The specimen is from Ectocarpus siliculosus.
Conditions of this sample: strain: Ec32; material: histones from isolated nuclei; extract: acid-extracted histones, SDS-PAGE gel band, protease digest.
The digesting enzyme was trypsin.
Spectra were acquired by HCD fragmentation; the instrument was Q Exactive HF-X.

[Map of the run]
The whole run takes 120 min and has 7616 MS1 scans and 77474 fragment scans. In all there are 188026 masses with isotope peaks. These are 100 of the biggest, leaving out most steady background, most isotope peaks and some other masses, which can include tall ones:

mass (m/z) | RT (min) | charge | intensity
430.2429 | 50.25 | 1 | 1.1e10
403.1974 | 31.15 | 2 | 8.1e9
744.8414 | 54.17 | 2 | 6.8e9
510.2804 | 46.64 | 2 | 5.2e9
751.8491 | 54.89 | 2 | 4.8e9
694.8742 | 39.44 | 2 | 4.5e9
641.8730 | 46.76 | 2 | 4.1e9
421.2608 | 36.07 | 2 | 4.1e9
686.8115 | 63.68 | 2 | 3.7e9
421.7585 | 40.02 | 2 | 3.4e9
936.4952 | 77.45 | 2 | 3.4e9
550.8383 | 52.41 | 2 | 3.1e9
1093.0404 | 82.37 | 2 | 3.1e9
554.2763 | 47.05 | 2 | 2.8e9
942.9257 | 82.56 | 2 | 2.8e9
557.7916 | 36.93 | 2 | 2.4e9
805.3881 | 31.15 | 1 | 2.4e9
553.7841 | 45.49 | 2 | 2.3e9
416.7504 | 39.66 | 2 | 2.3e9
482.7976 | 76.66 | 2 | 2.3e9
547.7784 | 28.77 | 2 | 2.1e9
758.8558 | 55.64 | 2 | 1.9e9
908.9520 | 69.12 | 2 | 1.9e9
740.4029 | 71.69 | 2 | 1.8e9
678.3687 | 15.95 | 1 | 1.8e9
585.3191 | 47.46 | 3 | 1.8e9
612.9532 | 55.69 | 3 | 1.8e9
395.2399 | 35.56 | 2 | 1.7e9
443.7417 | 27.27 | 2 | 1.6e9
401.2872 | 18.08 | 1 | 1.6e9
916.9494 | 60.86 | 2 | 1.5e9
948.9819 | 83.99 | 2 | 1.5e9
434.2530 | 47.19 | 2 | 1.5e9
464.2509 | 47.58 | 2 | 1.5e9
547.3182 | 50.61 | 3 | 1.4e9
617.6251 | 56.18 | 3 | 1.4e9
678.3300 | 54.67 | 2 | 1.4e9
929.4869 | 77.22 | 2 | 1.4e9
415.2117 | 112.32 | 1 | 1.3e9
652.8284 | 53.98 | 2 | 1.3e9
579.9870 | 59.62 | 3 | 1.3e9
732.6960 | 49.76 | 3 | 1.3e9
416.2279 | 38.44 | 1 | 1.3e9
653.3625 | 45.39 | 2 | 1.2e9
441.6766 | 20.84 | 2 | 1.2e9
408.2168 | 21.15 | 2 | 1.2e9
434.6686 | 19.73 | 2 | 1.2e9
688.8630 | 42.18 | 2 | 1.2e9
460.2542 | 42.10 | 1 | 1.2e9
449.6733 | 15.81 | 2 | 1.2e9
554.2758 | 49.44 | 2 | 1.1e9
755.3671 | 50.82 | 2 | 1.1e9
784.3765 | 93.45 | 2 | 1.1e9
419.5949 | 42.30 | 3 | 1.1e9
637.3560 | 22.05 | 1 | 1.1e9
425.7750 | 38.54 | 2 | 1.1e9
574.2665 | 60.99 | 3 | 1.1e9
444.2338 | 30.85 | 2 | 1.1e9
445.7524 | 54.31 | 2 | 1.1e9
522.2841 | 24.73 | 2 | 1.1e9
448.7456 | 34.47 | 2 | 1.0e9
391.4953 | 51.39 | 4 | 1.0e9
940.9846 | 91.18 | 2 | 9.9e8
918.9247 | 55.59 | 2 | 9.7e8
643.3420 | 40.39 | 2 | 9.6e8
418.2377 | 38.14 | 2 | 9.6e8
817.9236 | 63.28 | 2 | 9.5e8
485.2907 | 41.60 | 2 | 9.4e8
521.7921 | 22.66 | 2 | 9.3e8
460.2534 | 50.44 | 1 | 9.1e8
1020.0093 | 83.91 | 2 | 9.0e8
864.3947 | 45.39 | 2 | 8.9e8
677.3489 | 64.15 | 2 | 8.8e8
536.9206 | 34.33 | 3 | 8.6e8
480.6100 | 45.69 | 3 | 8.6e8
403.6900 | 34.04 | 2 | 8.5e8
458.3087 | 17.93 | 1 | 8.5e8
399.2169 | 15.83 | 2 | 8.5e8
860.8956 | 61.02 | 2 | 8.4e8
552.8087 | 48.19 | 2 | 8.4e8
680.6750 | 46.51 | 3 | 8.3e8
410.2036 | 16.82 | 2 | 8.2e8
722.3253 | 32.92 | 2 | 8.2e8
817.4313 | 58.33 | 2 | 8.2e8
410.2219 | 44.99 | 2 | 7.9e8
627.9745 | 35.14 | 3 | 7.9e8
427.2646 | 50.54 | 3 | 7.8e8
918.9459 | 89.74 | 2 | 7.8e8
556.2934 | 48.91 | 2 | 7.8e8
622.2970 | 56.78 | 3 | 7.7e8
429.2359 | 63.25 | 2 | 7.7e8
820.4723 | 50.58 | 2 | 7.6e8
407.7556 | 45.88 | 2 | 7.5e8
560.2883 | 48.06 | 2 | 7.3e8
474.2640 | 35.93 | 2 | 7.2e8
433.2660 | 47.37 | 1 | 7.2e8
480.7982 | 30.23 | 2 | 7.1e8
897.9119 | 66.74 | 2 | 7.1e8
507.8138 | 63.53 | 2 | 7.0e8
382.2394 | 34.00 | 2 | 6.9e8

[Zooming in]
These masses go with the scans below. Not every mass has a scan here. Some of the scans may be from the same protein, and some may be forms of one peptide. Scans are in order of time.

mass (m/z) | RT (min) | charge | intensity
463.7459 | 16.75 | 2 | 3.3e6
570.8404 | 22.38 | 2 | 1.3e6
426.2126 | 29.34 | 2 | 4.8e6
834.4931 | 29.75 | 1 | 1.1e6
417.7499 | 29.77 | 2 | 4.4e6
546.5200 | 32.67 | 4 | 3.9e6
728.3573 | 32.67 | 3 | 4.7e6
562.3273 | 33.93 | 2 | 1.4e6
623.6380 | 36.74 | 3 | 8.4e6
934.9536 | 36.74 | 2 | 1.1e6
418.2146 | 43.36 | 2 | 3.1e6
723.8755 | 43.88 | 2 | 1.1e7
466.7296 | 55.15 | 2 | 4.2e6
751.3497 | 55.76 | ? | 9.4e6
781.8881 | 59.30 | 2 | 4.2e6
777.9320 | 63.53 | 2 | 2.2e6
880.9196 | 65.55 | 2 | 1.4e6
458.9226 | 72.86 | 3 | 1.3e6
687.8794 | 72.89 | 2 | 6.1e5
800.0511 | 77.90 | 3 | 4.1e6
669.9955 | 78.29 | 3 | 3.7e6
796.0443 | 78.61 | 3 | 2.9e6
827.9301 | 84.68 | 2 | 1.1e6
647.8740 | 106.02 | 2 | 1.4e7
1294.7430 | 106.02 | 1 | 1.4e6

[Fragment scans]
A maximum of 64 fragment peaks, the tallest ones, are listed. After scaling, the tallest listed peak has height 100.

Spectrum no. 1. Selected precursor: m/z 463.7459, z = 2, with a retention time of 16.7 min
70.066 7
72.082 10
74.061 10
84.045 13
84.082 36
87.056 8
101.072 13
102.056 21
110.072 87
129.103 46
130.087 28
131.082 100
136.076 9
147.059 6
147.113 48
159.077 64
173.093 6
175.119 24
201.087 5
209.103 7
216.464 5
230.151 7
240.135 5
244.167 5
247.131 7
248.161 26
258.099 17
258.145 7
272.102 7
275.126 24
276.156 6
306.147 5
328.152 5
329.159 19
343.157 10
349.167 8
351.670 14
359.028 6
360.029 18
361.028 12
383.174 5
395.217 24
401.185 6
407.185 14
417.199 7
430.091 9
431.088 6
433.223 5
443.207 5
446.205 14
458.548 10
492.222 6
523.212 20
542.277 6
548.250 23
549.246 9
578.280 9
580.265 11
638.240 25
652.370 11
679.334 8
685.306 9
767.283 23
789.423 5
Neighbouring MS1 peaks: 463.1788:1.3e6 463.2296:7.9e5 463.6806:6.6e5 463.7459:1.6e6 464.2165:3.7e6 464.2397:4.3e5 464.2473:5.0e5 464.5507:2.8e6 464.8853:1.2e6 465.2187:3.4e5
Explained peaks: 72.082 -> imm. V; 74.061 -> imm. T; 84.082 -> imm. K-17; 110.072 -> imm. H; 129.103 -> y1-18; 130.087 -> y1-17; 136.076 -> imm. Y; 147.113 -> y1; 209.103 -> b4^2; 230.151 -> y2-18; 247.131 -> a2; 248.161 -> y2; 275.126 -> b2; 306.147 -> int AAY; 328.152 -> b3-18; 395.217 -> y7^2; 417.199 -> b4; 443.207 -> int HAAY; 580.265 -> b5; 652.370 -> y6; 679.334 -> b6; 789.423 -> y7
Sequence: HHAAYVTK
Estimated confidence: 99%

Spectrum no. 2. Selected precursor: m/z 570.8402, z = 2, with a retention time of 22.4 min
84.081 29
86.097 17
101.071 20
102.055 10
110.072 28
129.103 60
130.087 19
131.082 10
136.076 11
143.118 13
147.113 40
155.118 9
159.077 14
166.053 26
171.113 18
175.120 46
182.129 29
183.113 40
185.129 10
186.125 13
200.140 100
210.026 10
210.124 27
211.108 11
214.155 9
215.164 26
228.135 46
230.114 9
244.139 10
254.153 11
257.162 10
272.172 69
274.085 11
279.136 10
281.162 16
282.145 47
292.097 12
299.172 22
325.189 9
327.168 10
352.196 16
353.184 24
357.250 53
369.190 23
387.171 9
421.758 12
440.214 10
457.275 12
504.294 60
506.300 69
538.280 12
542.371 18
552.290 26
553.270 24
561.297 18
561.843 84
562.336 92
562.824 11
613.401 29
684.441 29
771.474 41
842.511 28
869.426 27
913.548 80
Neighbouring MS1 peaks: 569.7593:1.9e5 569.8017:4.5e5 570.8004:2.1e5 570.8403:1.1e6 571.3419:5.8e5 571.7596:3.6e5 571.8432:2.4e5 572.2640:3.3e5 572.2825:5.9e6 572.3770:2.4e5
Explained peaks: 84.081 -> imm. K-17; 86.097 -> imm. L/I; 101.071 -> a1; 129.103 -> y1-18; 130.087 -> y1-17; 131.082 -> int AS-28; 143.118 -> int VA-28; 147.113 -> y1; 159.077 -> int AS; 171.113 -> int VA; 186.125 -> int GK; 200.140 -> a2; 210.124 -> b2-18; 211.108 -> b2-17; 228.135 -> b2; 230.114 -> int AAS; 257.162 -> int AGK; 281.162 -> b3-18; 282.145 -> b3-17; 299.172 -> b3; 352.196 -> b4-18; 353.184 -> b4-17; 357.250 -> y3; 421.758 -> y9^2; 440.214 -> b5-17; 457.275 -> y10^2; 542.371 -> y5; 613.401 -> y6; 684.441 -> y7; 771.474 -> y8; 842.511 -> y9; 913.548 -> y10
Sequence: QVAASAAGKPLK
Estimated confidence: 99%

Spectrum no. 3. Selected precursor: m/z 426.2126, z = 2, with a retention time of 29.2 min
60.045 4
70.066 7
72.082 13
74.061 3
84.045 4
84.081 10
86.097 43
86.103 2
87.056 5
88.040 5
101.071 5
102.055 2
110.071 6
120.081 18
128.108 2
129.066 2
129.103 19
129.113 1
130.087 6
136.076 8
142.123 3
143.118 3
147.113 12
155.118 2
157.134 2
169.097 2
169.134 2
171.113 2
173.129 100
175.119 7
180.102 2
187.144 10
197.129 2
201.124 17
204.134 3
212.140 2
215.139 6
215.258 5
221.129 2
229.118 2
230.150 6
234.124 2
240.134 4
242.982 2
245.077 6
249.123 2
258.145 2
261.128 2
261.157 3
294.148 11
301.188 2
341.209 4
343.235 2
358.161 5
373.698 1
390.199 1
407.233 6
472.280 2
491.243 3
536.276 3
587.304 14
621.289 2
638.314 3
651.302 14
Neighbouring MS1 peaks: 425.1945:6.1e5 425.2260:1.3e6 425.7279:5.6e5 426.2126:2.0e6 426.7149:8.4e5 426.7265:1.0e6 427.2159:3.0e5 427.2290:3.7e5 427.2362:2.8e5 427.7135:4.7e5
Explained peaks: 60.045 -> a1; 84.045 -> imm. E-18; 84.081 -> imm. K-17; 86.097 -> imm. L/I; 88.040 -> imm. D; 102.055 -> imm. E; 129.103 -> y1-18; 130.087 -> y1-17; 147.113 -> y1; 173.129 -> a2; 201.124 -> b2; 229.118 -> int LD; 230.150 -> y2-64; 245.077 -> int DE; 261.128 -> int IM(ox); 294.148 -> y2; 343.235 -> y3-64; 358.161 -> int LDE; 407.233 -> y3; 472.280 -> y4-64; 536.276 -> y4; 587.304 -> y5-64; 651.302 -> y5
Sequence: SLDEIM(ox)K
Estimated confidence: 99%

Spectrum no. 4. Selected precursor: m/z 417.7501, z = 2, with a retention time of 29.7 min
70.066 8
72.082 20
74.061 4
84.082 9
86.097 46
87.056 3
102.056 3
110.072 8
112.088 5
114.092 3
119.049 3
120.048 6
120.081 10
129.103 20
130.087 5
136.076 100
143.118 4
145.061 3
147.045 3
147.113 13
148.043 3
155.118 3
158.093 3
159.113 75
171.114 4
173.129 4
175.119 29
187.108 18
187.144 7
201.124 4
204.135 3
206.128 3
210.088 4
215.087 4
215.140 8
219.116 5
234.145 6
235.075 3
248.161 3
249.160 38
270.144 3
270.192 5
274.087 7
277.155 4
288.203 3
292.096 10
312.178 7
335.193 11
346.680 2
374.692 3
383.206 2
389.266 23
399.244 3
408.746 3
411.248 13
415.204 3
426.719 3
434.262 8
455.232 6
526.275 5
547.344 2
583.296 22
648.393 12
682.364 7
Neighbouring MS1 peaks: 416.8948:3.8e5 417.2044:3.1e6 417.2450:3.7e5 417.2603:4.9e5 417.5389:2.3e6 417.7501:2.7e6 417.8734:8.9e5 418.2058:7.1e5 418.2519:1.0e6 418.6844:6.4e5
Explained peaks: 72.082 -> imm. V; 74.061 -> imm. T; 84.082 -> imm. K-17; 86.097 -> imm. L/I; 129.103 -> y1-18; 130.087 -> y1-17; 147.113 -> y1; 159.113 -> a2; 187.108 -> b2; 234.145 -> y2; 270.144 -> b3-18; 335.193 -> y3; 408.746 -> parent-18^2; 434.262 -> y4; 547.344 -> y5; 648.393 -> y6
Sequence: SVTLVTSK
Estimated confidence: 99%
Another precursor seems to contribute: YIGSM(ox)VGDVHR, charge 3, m/z 417.20; its peaks: 175.119 -> y1; 277.155 -> b2; 312.178 -> y2; 411.248 -> y3; 526.275 -> y4; 583.296 -> y5; 682.364 -> y6

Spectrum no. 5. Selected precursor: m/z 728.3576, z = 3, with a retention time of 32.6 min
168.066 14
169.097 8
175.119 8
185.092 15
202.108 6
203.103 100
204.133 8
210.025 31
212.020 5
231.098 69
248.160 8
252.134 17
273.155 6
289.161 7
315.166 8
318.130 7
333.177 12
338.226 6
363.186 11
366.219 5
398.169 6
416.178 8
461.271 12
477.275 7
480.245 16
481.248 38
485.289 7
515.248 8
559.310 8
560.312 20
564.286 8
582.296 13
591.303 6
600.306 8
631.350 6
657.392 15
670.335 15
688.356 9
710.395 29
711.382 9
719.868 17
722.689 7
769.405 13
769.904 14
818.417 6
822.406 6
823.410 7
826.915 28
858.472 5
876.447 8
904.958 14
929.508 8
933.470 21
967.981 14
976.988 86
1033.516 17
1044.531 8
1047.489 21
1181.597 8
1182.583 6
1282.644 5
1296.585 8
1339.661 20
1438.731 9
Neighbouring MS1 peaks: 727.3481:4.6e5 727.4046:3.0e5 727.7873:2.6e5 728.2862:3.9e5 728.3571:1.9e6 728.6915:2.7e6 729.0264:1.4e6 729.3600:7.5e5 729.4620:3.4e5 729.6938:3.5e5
Explained peaks: 203.103 -> a2; 204.133 -> y2; 231.098 -> b2; 315.166 -> y3-18; 318.130 -> b3; 333.177 -> y3; 461.271 -> y4; 582.296 -> y11-18^2; 591.303 -> y11^2; 657.392 -> y6; 670.335 -> y13^2; 719.868 -> y14^2; 722.689 -> parent-17^3; 769.405 -> y15^2; 769.904 -> y15^2 13C; 826.915 -> y16^2; 858.472 -> y8; 876.447 -> y17^2; 904.958 -> y18^2; 929.508 -> y9; 933.470 -> y19^2; 967.981 -> y20-18^2; 976.988 -> y20^2; 1044.531 -> y10; 1181.597 -> y11; 1282.644 -> y12; 1339.661 -> y13; 1438.731 -> y14
Sequence: TESGGVDVVGTHDASNPVKEGK
Estimated confidence: 99%

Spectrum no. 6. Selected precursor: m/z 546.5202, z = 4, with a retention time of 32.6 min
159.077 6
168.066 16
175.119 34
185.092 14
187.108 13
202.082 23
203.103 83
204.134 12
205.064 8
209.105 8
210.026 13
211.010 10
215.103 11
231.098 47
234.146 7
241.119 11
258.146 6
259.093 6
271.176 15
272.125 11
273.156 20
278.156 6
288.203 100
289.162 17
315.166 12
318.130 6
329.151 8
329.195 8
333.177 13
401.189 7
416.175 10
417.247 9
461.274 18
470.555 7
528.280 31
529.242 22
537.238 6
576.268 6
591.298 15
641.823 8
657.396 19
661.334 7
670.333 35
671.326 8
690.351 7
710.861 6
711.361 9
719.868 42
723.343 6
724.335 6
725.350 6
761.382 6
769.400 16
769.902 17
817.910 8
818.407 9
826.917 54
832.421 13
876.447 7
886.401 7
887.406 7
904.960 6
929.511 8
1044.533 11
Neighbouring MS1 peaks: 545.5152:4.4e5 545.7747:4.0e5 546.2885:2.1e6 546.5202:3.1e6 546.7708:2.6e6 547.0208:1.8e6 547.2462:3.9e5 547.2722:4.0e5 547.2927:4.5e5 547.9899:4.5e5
Same neutral mass as scan 5, in a different charge state and at about the same time. Shared peaks include scan 5's y10, y11^2, y13^2, y14^2, y15^2, y16^2, y17^2 and y18^2.
Explained peaks: 159.077 -> int GT; 187.108 -> y2-17; 202.082 -> int SN; 203.103 -> a2; 204.134 -> y2; 215.103 -> int VD; 231.098 -> b2; 258.146 -> int KE; 272.125 -> int GVD; 315.166 -> y3-18; 318.130 -> b3; 333.177 -> y3; 461.274 -> y4; 591.298 -> y11^2; 641.823 -> y12^2; 657.396 -> y6; 661.334 -> y13-18^2; 670.333 -> y13^2; 710.861 -> y14-18^2; 711.361 -> y14-17^2; 719.868 -> y14^2; 769.400 -> y15^2; 769.902 -> y15^2 13C; 817.910 -> y16-18^2; 818.407 -> y16-17^2; 826.917 -> y16^2; 876.447 -> y17^2; 904.960 -> y18^2; 929.511 -> y9; 1044.533 -> y10
Sequence: TESGGVDVVGTHDASNPVKEGK
Estimated confidence: 99%

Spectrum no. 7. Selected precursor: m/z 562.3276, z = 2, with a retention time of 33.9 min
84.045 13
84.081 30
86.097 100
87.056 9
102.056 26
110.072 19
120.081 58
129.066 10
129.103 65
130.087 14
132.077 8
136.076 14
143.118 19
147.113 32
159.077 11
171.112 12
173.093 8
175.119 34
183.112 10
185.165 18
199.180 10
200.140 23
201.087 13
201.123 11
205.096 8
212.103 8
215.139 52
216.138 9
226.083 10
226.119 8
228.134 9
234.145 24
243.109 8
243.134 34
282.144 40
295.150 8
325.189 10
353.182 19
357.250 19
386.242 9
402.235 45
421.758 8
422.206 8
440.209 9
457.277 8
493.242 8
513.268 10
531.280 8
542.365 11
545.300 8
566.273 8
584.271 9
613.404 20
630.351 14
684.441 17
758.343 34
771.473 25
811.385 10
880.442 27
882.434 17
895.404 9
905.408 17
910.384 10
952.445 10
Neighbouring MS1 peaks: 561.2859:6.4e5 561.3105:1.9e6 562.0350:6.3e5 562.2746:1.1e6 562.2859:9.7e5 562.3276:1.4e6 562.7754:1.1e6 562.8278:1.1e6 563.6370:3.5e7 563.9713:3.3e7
Relative to scan 2, the neutral mass is about 17.03 Da lighter. Recurring here: that scan's y1, y3, y5, y6, y7, y8, y9^2 and y10^2. Shifted by that mass: that scan's b3 to 282.144.
Explained peaks: 84.045 -> a1; 84.081 -> imm. K-17; 86.097 -> imm. L/I; 129.103 -> y1-18; 130.087 -> y1-17; 147.113 -> y1; 183.112 -> a2; 282.144 -> b3; 325.189 -> a4; 353.182 -> b4; 357.250 -> y3; 386.242 -> y8^2; 421.758 -> y9^2; 422.206 -> b5-18; 457.277 -> y10^2; 493.242 -> b6-18; 542.365 -> y5; 613.404 -> y6; 684.441 -> y7; 771.473 -> y8
Sequence: (pyro)-QVAASAAGKPLK
Estimated confidence: 99%

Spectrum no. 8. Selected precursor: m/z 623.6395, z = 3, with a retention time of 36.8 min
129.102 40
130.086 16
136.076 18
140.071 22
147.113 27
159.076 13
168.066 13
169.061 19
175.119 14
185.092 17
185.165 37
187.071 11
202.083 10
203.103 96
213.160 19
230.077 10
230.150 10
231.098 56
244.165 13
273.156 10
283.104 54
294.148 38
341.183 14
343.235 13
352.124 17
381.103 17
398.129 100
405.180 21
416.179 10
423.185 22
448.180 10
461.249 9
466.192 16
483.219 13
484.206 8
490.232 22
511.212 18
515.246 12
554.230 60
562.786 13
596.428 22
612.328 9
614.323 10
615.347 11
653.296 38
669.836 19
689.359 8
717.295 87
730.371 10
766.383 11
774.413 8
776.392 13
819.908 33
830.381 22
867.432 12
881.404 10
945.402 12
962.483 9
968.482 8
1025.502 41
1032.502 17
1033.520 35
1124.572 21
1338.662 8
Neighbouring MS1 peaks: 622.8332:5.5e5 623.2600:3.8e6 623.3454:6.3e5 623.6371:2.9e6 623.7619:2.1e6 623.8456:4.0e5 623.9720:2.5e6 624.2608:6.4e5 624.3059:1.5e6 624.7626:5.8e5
Compared with scan 5, the neutral mass is about 314.15 Da lighter. Recurring here: that scan's b2. Shifted by that mass: that scan's y4 to 147.113 (y1 here), y6 to 343.235 (y3 here), y9 to 615.347 (y6 here), y10 to 730.371 (y7 here), y11 to 867.432 (y8 here).
Explained peaks: 129.102 -> y1-18; 130.086 -> y1-17; 147.113 -> y1; 202.083 -> int SGG; 203.103 -> a2; 231.098 -> b2; 343.235 -> y3; 562.786 -> y11^2; 612.328 -> y12^2; 615.347 -> y6; 669.836 -> y13^2; 730.371 -> y7; 776.392 -> y16^2; 819.908 -> y17^2; 867.432 -> y8; 968.482 -> y9; 1025.502 -> y10; 1124.572 -> y11; 1338.662 -> y13
Sequence: TESGGVDVVGTHDASNPVK
Estimated confidence: 99%

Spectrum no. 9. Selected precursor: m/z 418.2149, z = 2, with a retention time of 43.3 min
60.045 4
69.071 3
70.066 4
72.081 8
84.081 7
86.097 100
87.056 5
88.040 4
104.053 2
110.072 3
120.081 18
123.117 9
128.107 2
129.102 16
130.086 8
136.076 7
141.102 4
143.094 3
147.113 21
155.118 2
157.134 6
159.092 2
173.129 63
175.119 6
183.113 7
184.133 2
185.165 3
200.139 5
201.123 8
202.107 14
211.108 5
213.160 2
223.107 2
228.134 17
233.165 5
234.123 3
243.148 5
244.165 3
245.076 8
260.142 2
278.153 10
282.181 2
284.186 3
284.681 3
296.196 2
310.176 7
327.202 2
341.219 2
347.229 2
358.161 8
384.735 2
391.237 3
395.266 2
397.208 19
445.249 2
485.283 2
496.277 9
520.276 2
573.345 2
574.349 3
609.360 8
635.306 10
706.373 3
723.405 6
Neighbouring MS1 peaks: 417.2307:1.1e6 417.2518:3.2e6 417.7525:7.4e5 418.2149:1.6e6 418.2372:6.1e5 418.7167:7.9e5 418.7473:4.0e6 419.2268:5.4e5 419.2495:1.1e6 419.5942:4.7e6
Compared with scan 3, this peptide measures about 16.00 Da lighter. Shared peaks include that scan's b2 and y1. Shifted by that mass: scan 3's y2 to 278.153, y3 to 391.237, y4 to 520.276, y5 to 635.306.
Explained peaks: 60.045 -> a1; 84.081 -> imm. K-17; 86.097 -> imm. L/I; 88.040 -> imm. D; 104.053 -> imm. M; 129.102 -> y1-18; 130.086 -> y1-17; 147.113 -> y1; 173.129 -> a2; 183.113 -> b2-18; 201.123 -> b2; 245.076 -> int DE; 260.142 -> y2-18; 278.153 -> y2; 358.161 -> int LDE; 391.237 -> y3; 520.276 -> y4; 635.306 -> y5
Sequence: SLDEIMK
Estimated confidence: 99%
Another precursor seems to contribute: INLVSYK, charge 2, m/z 418.75; its peaks: 228.134 -> b2; 310.176 -> y2; 341.219 -> b3; 397.208 -> y3; 496.277 -> y4; 609.360 -> y5; 723.405 -> y6

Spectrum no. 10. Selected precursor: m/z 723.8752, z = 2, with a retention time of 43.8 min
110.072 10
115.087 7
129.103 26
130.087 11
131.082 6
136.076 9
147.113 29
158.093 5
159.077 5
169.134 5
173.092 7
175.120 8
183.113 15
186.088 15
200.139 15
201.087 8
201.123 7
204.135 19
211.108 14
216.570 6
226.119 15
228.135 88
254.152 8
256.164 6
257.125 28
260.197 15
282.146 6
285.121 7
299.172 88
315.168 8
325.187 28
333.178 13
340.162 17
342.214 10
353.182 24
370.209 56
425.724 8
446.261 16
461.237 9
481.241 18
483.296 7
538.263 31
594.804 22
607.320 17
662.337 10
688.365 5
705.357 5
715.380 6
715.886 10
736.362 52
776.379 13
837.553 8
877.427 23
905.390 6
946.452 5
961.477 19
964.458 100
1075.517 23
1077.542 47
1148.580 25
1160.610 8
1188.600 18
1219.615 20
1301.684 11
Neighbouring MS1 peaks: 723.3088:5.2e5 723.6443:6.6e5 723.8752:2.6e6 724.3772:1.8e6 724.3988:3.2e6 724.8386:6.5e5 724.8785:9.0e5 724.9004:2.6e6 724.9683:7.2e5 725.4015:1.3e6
Explained peaks: 129.103 -> y1-18; 130.087 -> y1-17; 147.113 -> y1; 158.093 -> int NA-28; 183.113 -> int IS-18; 186.088 -> int NA; 200.139 -> a2; 201.123 -> int IS; 204.135 -> y2; 211.108 -> b2-17; 228.135 -> b2; 256.164 -> int AAI; 257.125 -> int NAA; 282.146 -> b3-17; 299.172 -> b3; 315.168 -> y3-18; 333.178 -> y3; 342.214 -> a4; 353.182 -> b4-17; 370.209 -> b4; 446.261 -> y4; 483.296 -> b5; 662.337 -> y6; 776.379 -> y7; 877.427 -> y8; 946.452 -> y9-18; 964.458 -> y9; 1077.542 -> y10; 1148.580 -> y11; 1219.615 -> y12
Sequence: LNAAISTNSELEGK
Estimated confidence: 99%

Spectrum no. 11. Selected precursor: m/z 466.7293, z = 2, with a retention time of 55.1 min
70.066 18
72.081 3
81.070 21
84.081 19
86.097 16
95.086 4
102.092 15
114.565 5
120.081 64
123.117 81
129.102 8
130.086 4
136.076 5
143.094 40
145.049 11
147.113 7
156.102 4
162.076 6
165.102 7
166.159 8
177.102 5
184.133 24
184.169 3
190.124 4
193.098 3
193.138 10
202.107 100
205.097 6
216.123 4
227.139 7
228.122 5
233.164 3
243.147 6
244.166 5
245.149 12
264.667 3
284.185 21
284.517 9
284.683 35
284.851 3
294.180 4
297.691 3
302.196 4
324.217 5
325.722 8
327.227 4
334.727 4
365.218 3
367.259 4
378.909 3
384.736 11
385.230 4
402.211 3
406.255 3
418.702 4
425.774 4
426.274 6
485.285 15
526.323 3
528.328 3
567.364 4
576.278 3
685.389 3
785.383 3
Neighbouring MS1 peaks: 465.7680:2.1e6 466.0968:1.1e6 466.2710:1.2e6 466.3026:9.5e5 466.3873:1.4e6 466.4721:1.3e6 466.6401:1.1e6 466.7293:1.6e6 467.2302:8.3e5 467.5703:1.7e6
Explained peaks: 84.081 -> imm. K-17; 120.081 -> imm. F; 129.102 -> y1-18; 130.086 -> y1-17; 147.113 -> y1; 177.102 -> a2; 205.097 -> b2; 294.180 -> y2; 365.218 -> y3; 785.383 -> y7
Sequence: FGSFEAFK
Estimated confidence: 90%

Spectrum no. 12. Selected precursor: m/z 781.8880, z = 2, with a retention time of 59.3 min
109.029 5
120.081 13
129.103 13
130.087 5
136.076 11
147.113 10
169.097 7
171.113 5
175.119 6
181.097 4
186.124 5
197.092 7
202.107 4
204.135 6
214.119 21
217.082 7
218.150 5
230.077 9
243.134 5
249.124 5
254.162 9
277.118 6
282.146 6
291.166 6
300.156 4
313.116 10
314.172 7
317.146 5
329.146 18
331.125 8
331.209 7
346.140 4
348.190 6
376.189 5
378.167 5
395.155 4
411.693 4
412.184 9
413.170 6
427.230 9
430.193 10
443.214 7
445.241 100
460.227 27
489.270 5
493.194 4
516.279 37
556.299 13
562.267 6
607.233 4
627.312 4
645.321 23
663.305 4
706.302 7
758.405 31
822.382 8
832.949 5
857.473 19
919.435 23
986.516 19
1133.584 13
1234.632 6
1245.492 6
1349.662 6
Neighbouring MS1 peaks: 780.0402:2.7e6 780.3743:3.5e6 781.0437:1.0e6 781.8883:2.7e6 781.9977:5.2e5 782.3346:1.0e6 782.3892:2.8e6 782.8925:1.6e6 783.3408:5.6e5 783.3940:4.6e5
Explained peaks: 120.081 -> imm. F; 129.103 -> y1-18; 130.087 -> y1-17; 147.113 -> y1; 169.097 -> int AP; 186.124 -> a2; 197.092 -> b2-17; 204.135 -> y2; 214.119 -> b2; 217.082 -> int DT; 230.077 -> int ND; 243.134 -> int IE; 249.124 -> int TF; 277.118 -> int FE; 291.166 -> y3; 313.116 -> int NDT-18; 314.172 -> int IEA; 329.146 -> b3; 331.125 -> int NDT; 348.190 -> y4; 376.189 -> int FEV; 378.167 -> int TFE; 412.184 -> b4-18; 413.170 -> b4-17; 427.230 -> y5-18; 430.193 -> b4; 445.241 -> y5; 489.270 -> int FEVI; 493.194 -> int DTFE; 516.279 -> y6; 627.312 -> y7-18; 645.321 -> y7; 706.302 -> b6; 758.405 -> y8; 857.473 -> y9; 986.516 -> y10; 1133.584 -> y11; 1234.632 -> y12; 1349.662 -> y13
Sequence: VNDTFEVIEAPGSGK
Estimated confidence: 99%

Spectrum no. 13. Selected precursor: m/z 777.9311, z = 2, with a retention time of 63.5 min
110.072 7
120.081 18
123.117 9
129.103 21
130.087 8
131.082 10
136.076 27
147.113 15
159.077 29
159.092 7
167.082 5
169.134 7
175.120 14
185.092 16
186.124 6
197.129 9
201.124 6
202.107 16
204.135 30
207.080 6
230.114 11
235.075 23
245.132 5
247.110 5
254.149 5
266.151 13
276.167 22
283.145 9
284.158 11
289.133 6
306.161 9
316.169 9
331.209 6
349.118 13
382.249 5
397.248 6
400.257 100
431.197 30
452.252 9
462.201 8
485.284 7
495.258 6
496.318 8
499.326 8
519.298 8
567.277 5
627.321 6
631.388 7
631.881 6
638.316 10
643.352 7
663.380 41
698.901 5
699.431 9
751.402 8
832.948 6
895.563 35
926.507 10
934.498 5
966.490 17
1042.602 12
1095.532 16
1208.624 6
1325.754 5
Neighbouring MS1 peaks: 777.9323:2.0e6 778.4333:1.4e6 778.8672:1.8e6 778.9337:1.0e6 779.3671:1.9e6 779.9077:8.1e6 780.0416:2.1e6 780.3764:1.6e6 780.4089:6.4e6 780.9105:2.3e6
Explained peaks: 129.103 -> y1-18; 130.087 -> y1-17; 131.082 -> a2; 147.113 -> y1; 159.077 -> b2; 186.124 -> y2-18; 204.135 -> y2; 230.114 -> b3; 254.149 -> int PVG; 382.249 -> y4-18; 397.248 -> int PVSL; 400.257 -> y4; 431.197 -> int PSVM(ox); 495.258 -> b6-18; 496.318 -> int PVSLV; 499.326 -> y5; 627.321 -> int PSVM(ox)PV; 663.380 -> y13^2; 698.901 -> y14^2; 895.563 -> y9; 1042.602 -> y10; 1325.754 -> y13
Sequence: SAAPSVM(ox)PVSLVPVGK
Estimated confidence: 99%
Another precursor seems to contribute: M(ox)SNLESQLADSFAK, charge 2, m/z 778.87; its peaks: 235.075 -> b2; 349.118 -> b3; 452.252 -> y4; 462.201 -> b4; 567.277 -> y5; 638.316 -> y6; 751.402 -> y7; 966.490 -> y9; 1095.532 -> y10; 1208.624 -> y11

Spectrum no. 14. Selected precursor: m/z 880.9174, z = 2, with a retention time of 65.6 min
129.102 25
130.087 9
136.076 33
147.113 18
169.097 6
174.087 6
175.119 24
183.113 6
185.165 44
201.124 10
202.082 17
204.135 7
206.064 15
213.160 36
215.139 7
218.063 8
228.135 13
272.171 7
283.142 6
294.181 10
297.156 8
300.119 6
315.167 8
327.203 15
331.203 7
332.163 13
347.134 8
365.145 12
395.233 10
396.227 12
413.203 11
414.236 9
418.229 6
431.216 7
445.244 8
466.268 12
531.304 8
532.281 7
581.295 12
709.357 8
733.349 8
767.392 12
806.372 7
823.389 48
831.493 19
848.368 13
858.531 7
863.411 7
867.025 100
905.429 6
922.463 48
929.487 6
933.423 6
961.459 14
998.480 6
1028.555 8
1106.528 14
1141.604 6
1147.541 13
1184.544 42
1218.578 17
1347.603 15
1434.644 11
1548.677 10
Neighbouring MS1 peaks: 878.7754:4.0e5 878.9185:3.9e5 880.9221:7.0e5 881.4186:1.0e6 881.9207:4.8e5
Explained peaks: -
Sequence: not identified

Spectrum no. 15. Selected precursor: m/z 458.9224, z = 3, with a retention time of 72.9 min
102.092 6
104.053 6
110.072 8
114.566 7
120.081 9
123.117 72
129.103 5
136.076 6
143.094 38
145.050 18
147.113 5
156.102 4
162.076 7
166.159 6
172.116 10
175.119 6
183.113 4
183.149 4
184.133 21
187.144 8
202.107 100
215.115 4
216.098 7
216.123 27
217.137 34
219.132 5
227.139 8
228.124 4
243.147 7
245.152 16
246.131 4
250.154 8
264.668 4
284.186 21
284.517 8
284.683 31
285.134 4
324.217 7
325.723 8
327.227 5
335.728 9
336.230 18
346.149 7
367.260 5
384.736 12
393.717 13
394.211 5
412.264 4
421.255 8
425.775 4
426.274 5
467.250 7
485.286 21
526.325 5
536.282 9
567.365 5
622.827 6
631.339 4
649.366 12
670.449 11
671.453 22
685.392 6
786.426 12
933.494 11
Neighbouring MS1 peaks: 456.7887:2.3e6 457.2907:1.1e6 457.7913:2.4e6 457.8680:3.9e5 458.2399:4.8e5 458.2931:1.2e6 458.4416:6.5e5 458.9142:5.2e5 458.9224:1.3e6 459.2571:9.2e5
Explained peaks: 110.072 -> imm. H; 120.081 -> imm. F; 175.119 -> y1; 393.717 -> y6^2; 421.255 -> y3; 467.250 -> y7^2; 536.282 -> y4; 622.827 -> y10-17^2; 631.339 -> y10^2; 649.366 -> y5; 786.426 -> y6; 933.494 -> y7
Sequence: INTLFHIDVFR
Estimated confidence: 90%

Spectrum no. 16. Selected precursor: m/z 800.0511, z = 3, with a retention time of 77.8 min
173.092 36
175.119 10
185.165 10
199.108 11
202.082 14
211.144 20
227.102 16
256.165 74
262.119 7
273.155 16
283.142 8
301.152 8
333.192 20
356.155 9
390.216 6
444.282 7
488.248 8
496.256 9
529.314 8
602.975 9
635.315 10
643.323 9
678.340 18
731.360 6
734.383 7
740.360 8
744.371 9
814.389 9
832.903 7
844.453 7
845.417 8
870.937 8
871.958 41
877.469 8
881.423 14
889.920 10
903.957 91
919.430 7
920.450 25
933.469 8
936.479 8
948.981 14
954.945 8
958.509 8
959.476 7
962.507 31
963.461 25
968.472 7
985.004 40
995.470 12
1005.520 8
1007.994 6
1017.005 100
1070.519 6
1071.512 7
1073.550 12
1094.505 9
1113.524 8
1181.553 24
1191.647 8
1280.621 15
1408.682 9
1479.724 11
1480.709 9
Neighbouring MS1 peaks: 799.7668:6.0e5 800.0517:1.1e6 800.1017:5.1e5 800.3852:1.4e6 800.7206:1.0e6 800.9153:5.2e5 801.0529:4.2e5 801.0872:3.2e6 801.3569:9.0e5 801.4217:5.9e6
Explained peaks: 173.092 -> b2; 202.082 -> int SGG; 301.152 -> int SGGV; 333.192 -> y2; 356.155 -> b5-18; 496.256 -> y3; 643.323 -> y4; 731.360 -> y11-18^2; 740.360 -> y11^2; 744.371 -> y5; 832.903 -> y13^2; 881.423 -> y6; 889.920 -> y14^2; 919.430 -> b10; 954.945 -> y15-17^2; 963.461 -> y15^2; 995.470 -> y7; 1113.524 -> y19^2; 1181.553 -> y8; 1280.621 -> y9; 1408.682 -> y10; 1479.724 -> y11
Sequence: TASGGVFNNAAQVWNHTFYWK
Estimated confidence: 99%

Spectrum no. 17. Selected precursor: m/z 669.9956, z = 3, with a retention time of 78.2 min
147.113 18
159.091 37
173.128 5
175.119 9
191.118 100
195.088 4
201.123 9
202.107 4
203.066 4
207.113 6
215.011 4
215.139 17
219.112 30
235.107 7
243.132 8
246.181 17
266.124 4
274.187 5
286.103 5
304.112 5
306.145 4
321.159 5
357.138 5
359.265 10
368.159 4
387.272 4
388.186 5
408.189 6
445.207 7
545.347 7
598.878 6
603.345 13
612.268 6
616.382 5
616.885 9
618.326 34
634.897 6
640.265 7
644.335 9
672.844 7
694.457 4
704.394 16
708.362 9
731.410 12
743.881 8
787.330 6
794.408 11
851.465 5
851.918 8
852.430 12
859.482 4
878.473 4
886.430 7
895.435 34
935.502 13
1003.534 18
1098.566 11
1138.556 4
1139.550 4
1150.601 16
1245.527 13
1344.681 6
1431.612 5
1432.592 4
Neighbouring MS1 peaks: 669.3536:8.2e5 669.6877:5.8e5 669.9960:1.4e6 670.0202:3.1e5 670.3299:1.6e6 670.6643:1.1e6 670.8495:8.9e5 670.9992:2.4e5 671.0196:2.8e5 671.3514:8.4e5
Explained peaks: 147.113 -> y1; 159.091 -> imm. W; 191.118 -> a2; 195.088 -> int GH; 203.066 -> int SD; 207.113 -> int FS-28; 219.112 -> b2; 235.107 -> int FS; 246.181 -> y2; 266.124 -> int AGH; 286.103 -> int SDT-18; 304.112 -> int SDT; 306.145 -> b3; 359.265 -> y3; 545.347 -> y4; 616.382 -> y5; 644.335 -> y11^2; 672.844 -> y12^2; 708.362 -> y13^2; 743.881 -> y14^2; 794.408 -> y15^2; 851.918 -> y16^2; 859.482 -> y7; 886.430 -> y17-18^2; 895.435 -> y17^2; 1003.534 -> y9; 1150.601 -> y10; 1344.681 -> y12
Sequence: AFSDTAAGHFGSGWAWLVK
Estimated confidence: 99%
Another precursor seems to contribute: EVLKDVLAGDDFTSELVR, charge 3, m/z 669.35; its peaks: 175.119 -> y1; 274.187 -> y2; 387.272 -> y3; 603.345 -> y5; 704.394 -> y6; 851.465 -> y7

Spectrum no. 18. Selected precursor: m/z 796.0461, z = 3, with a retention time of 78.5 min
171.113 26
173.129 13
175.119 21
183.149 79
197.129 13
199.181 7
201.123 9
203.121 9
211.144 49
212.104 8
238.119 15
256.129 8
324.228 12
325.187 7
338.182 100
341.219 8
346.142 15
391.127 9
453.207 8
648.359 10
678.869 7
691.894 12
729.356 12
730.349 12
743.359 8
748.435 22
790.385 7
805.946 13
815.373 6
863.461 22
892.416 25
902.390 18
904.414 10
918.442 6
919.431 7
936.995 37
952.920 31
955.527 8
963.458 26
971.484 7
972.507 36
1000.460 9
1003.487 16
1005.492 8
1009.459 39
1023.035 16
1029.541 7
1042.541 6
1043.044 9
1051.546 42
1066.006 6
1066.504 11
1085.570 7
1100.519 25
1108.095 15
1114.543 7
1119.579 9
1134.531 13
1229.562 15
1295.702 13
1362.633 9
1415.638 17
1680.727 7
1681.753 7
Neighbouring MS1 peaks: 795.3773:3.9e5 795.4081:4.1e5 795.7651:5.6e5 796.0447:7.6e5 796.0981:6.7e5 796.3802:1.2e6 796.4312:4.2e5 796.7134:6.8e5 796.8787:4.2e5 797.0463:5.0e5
Explained peaks: 175.119 -> y1; 238.119 -> b3-18; 256.129 -> b3; 324.228 -> int PIL; 338.182 -> y2; 391.127 -> int TC(pam)D; 453.207 -> y3; 729.356 -> y5; 743.359 -> y17^3; 815.373 -> y12^2; 892.416 -> y6; 902.390 -> y13^2; 952.920 -> y14^2; 963.458 -> y7; 971.484 -> b9; 1000.460 -> y15-18^2; 1009.459 -> y15^2; 1066.006 -> y16^2; 1066.504 -> y16^2 13C; 1100.519 -> y8; 1114.543 -> y17^2; 1229.562 -> y9; 1415.638 -> y10
Sequence: GTPILTC(pam)DVWEHAYYIDYR
Estimated confidence: 90%

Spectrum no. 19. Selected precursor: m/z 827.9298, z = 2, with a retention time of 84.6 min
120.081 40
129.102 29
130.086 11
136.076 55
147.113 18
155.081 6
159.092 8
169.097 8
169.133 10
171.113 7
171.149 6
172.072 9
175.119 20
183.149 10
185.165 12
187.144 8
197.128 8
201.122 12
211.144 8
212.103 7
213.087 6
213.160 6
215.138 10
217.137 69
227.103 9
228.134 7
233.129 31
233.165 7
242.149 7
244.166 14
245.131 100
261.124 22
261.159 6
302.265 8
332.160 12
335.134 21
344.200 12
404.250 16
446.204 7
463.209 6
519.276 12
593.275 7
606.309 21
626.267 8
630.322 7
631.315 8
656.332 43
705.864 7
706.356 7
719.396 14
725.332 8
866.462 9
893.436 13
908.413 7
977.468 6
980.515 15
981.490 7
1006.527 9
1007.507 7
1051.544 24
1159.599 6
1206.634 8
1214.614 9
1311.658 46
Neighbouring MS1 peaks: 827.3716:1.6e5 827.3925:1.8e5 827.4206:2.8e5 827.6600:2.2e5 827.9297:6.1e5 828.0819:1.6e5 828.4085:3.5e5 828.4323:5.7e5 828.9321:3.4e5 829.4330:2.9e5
Explained peaks: 120.081 -> imm. F; 129.102 -> y1-18; 130.086 -> y1-17; 136.076 -> imm. Y; 147.113 -> y1; 169.133 -> int VP-28; 185.165 -> int LV-28; 197.128 -> int VP; 201.122 -> int LS; 213.160 -> int LV; 217.137 -> a2; 233.129 -> int PY-28; 233.165 -> int FL-28; 245.131 -> b2; 261.124 -> int PY; 261.159 -> int FL; 332.160 -> int PYA; 344.200 -> b3; 404.250 -> y4; 446.204 -> int PYAN; 519.276 -> y5; 593.275 -> int PYANF; 606.309 -> y6; 656.332 -> y12^2; 705.864 -> y13^2; 706.356 -> int PYANFL; 719.396 -> y7; 866.462 -> y8; 1051.544 -> y10; 1214.614 -> y11; 1311.658 -> y12
Sequence: MLVPYANFLSN(deam)GTVK
Estimated confidence: 99%

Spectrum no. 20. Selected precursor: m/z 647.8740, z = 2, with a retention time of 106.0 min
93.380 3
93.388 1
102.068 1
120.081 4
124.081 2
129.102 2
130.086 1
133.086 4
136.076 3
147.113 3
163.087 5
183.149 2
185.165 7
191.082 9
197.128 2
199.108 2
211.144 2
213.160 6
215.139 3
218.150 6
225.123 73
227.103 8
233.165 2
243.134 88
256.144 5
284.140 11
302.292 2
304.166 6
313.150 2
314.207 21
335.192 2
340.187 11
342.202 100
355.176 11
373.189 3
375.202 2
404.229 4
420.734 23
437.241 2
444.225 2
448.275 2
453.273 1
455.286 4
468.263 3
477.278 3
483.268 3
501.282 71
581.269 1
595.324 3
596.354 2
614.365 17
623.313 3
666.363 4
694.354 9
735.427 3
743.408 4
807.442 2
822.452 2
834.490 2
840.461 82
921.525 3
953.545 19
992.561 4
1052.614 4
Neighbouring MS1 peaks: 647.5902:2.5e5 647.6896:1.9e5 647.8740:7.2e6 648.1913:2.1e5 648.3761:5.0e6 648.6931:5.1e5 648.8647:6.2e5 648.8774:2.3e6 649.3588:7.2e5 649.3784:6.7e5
Explained peaks: 129.102 -> y1-18; 130.086 -> y1-17; 147.113 -> y1; 183.149 -> int LP-28; 185.165 -> int IV-28; 199.108 -> int PE-28; 211.144 -> int LP; 213.160 -> int IV; 215.139 -> a2; 218.150 -> y2; 225.123 -> b2-18; 227.103 -> int PE; 243.134 -> b2; 256.144 -> int PW-28; 284.140 -> int PW; 314.207 -> a3; 340.187 -> int LPE; 342.202 -> b3; 355.176 -> int PWA; 404.229 -> y3; 420.734 -> y7^2; 437.241 -> int PELP; 453.273 -> int LPEL; 455.286 -> b4; 468.263 -> int LPWA; 477.278 -> y8^2; 483.268 -> y4-18; 501.282 -> y4; 614.365 -> y5; 694.354 -> int PELPWA; 743.408 -> y6; 822.452 -> y7-18; 840.461 -> y7; 953.545 -> y8; 1052.614 -> y9
Sequence: (ac)-SIVLPELPWAK
Estimated confidence: 99%

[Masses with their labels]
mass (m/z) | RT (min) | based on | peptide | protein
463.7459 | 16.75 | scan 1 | HHAAYVTK | Fe/Mn
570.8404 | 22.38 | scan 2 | QVAASAAGKPLK | FAD/NAD(P)-binding domain-containing protein (D7FVU6)
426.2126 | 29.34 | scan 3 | SLDEIM(ox)K | Fe/Mn
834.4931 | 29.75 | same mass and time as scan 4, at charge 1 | SVTLVTSK | FAD/NAD(P)-binding domain-containing protein (D7FVU6)
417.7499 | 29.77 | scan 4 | SVTLVTSK | FAD/NAD(P)-binding domain-containing protein (D7FVU6)
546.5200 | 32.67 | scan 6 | TESGGVDVVGTHDASNPVKEGK | Fe/Mn
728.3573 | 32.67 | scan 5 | TESGGVDVVGTHDASNPVKEGK | Fe/Mn
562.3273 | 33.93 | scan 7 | (pyro)-QVAASAAGKPLK | FAD/NAD(P)-binding domain-containing protein (D7FVU6)
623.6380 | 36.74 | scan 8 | TESGGVDVVGTHDASNPVK | Fe/Mn
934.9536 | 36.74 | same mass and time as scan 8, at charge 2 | TESGGVDVVGTHDASNPVK | Fe/Mn
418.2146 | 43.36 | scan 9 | SLDEIMK | Fe/Mn
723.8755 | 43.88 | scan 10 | LNAAISTNSELEGK | Fe/Mn
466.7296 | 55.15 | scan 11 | FGSFEAFK | Fe/Mn
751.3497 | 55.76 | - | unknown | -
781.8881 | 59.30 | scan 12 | VNDTFEVIEAPGSGK | FAD/NAD(P)-binding domain-containing protein (D7FVU6)
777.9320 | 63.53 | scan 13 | SAAPSVM(ox)PVSLVPVGK | FAD/NAD(P)-binding domain-containing protein (D7FVU6)
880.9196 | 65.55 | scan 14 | unknown | -
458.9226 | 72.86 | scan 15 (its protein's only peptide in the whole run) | INTLFHIDVFR | Escp152 (rests on one peptide)
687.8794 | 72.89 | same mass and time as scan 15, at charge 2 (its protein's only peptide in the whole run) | INTLFHIDVFR | Escp152 (rests on one peptide)
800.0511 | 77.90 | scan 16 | TASGGVFNNAAQVWNHTFYWK | Fe/Mn
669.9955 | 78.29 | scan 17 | AFSDTAAGHFGSGWAWLVK | Fe/Mn
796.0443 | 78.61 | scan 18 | GTPILTC(pam)DVWEHAYYIDYR | Fe/Mn
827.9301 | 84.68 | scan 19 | MLVPYANFLSN(deam)GTVK | FAD/NAD(P)-binding domain-containing protein (D7FVU6)
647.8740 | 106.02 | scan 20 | (ac)-SIVLPELPWAK | Fe/Mn
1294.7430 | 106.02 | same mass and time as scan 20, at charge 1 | (ac)-SIVLPELPWAK | Fe/Mn

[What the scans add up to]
- Scans 1, 3, 5, 6, 8, 9, 10, 11, 16, 17, 18 and 20: 10 peptides of Superoxide dismutase (Fe/Mn, D8LI17). These scans cover residues 2-12, 31-80, 102-109 and 111-170 of its 196 residues.
- Scans 2, 4, 7, 12, 13 and 19: 5 peptides of FAD/NAD(P)-binding domain-containing protein (Esi_0003_0039, D7FVU6). These scans cover residues 176-190, 282-289, 383-397 and 426-453 of its 497 residues.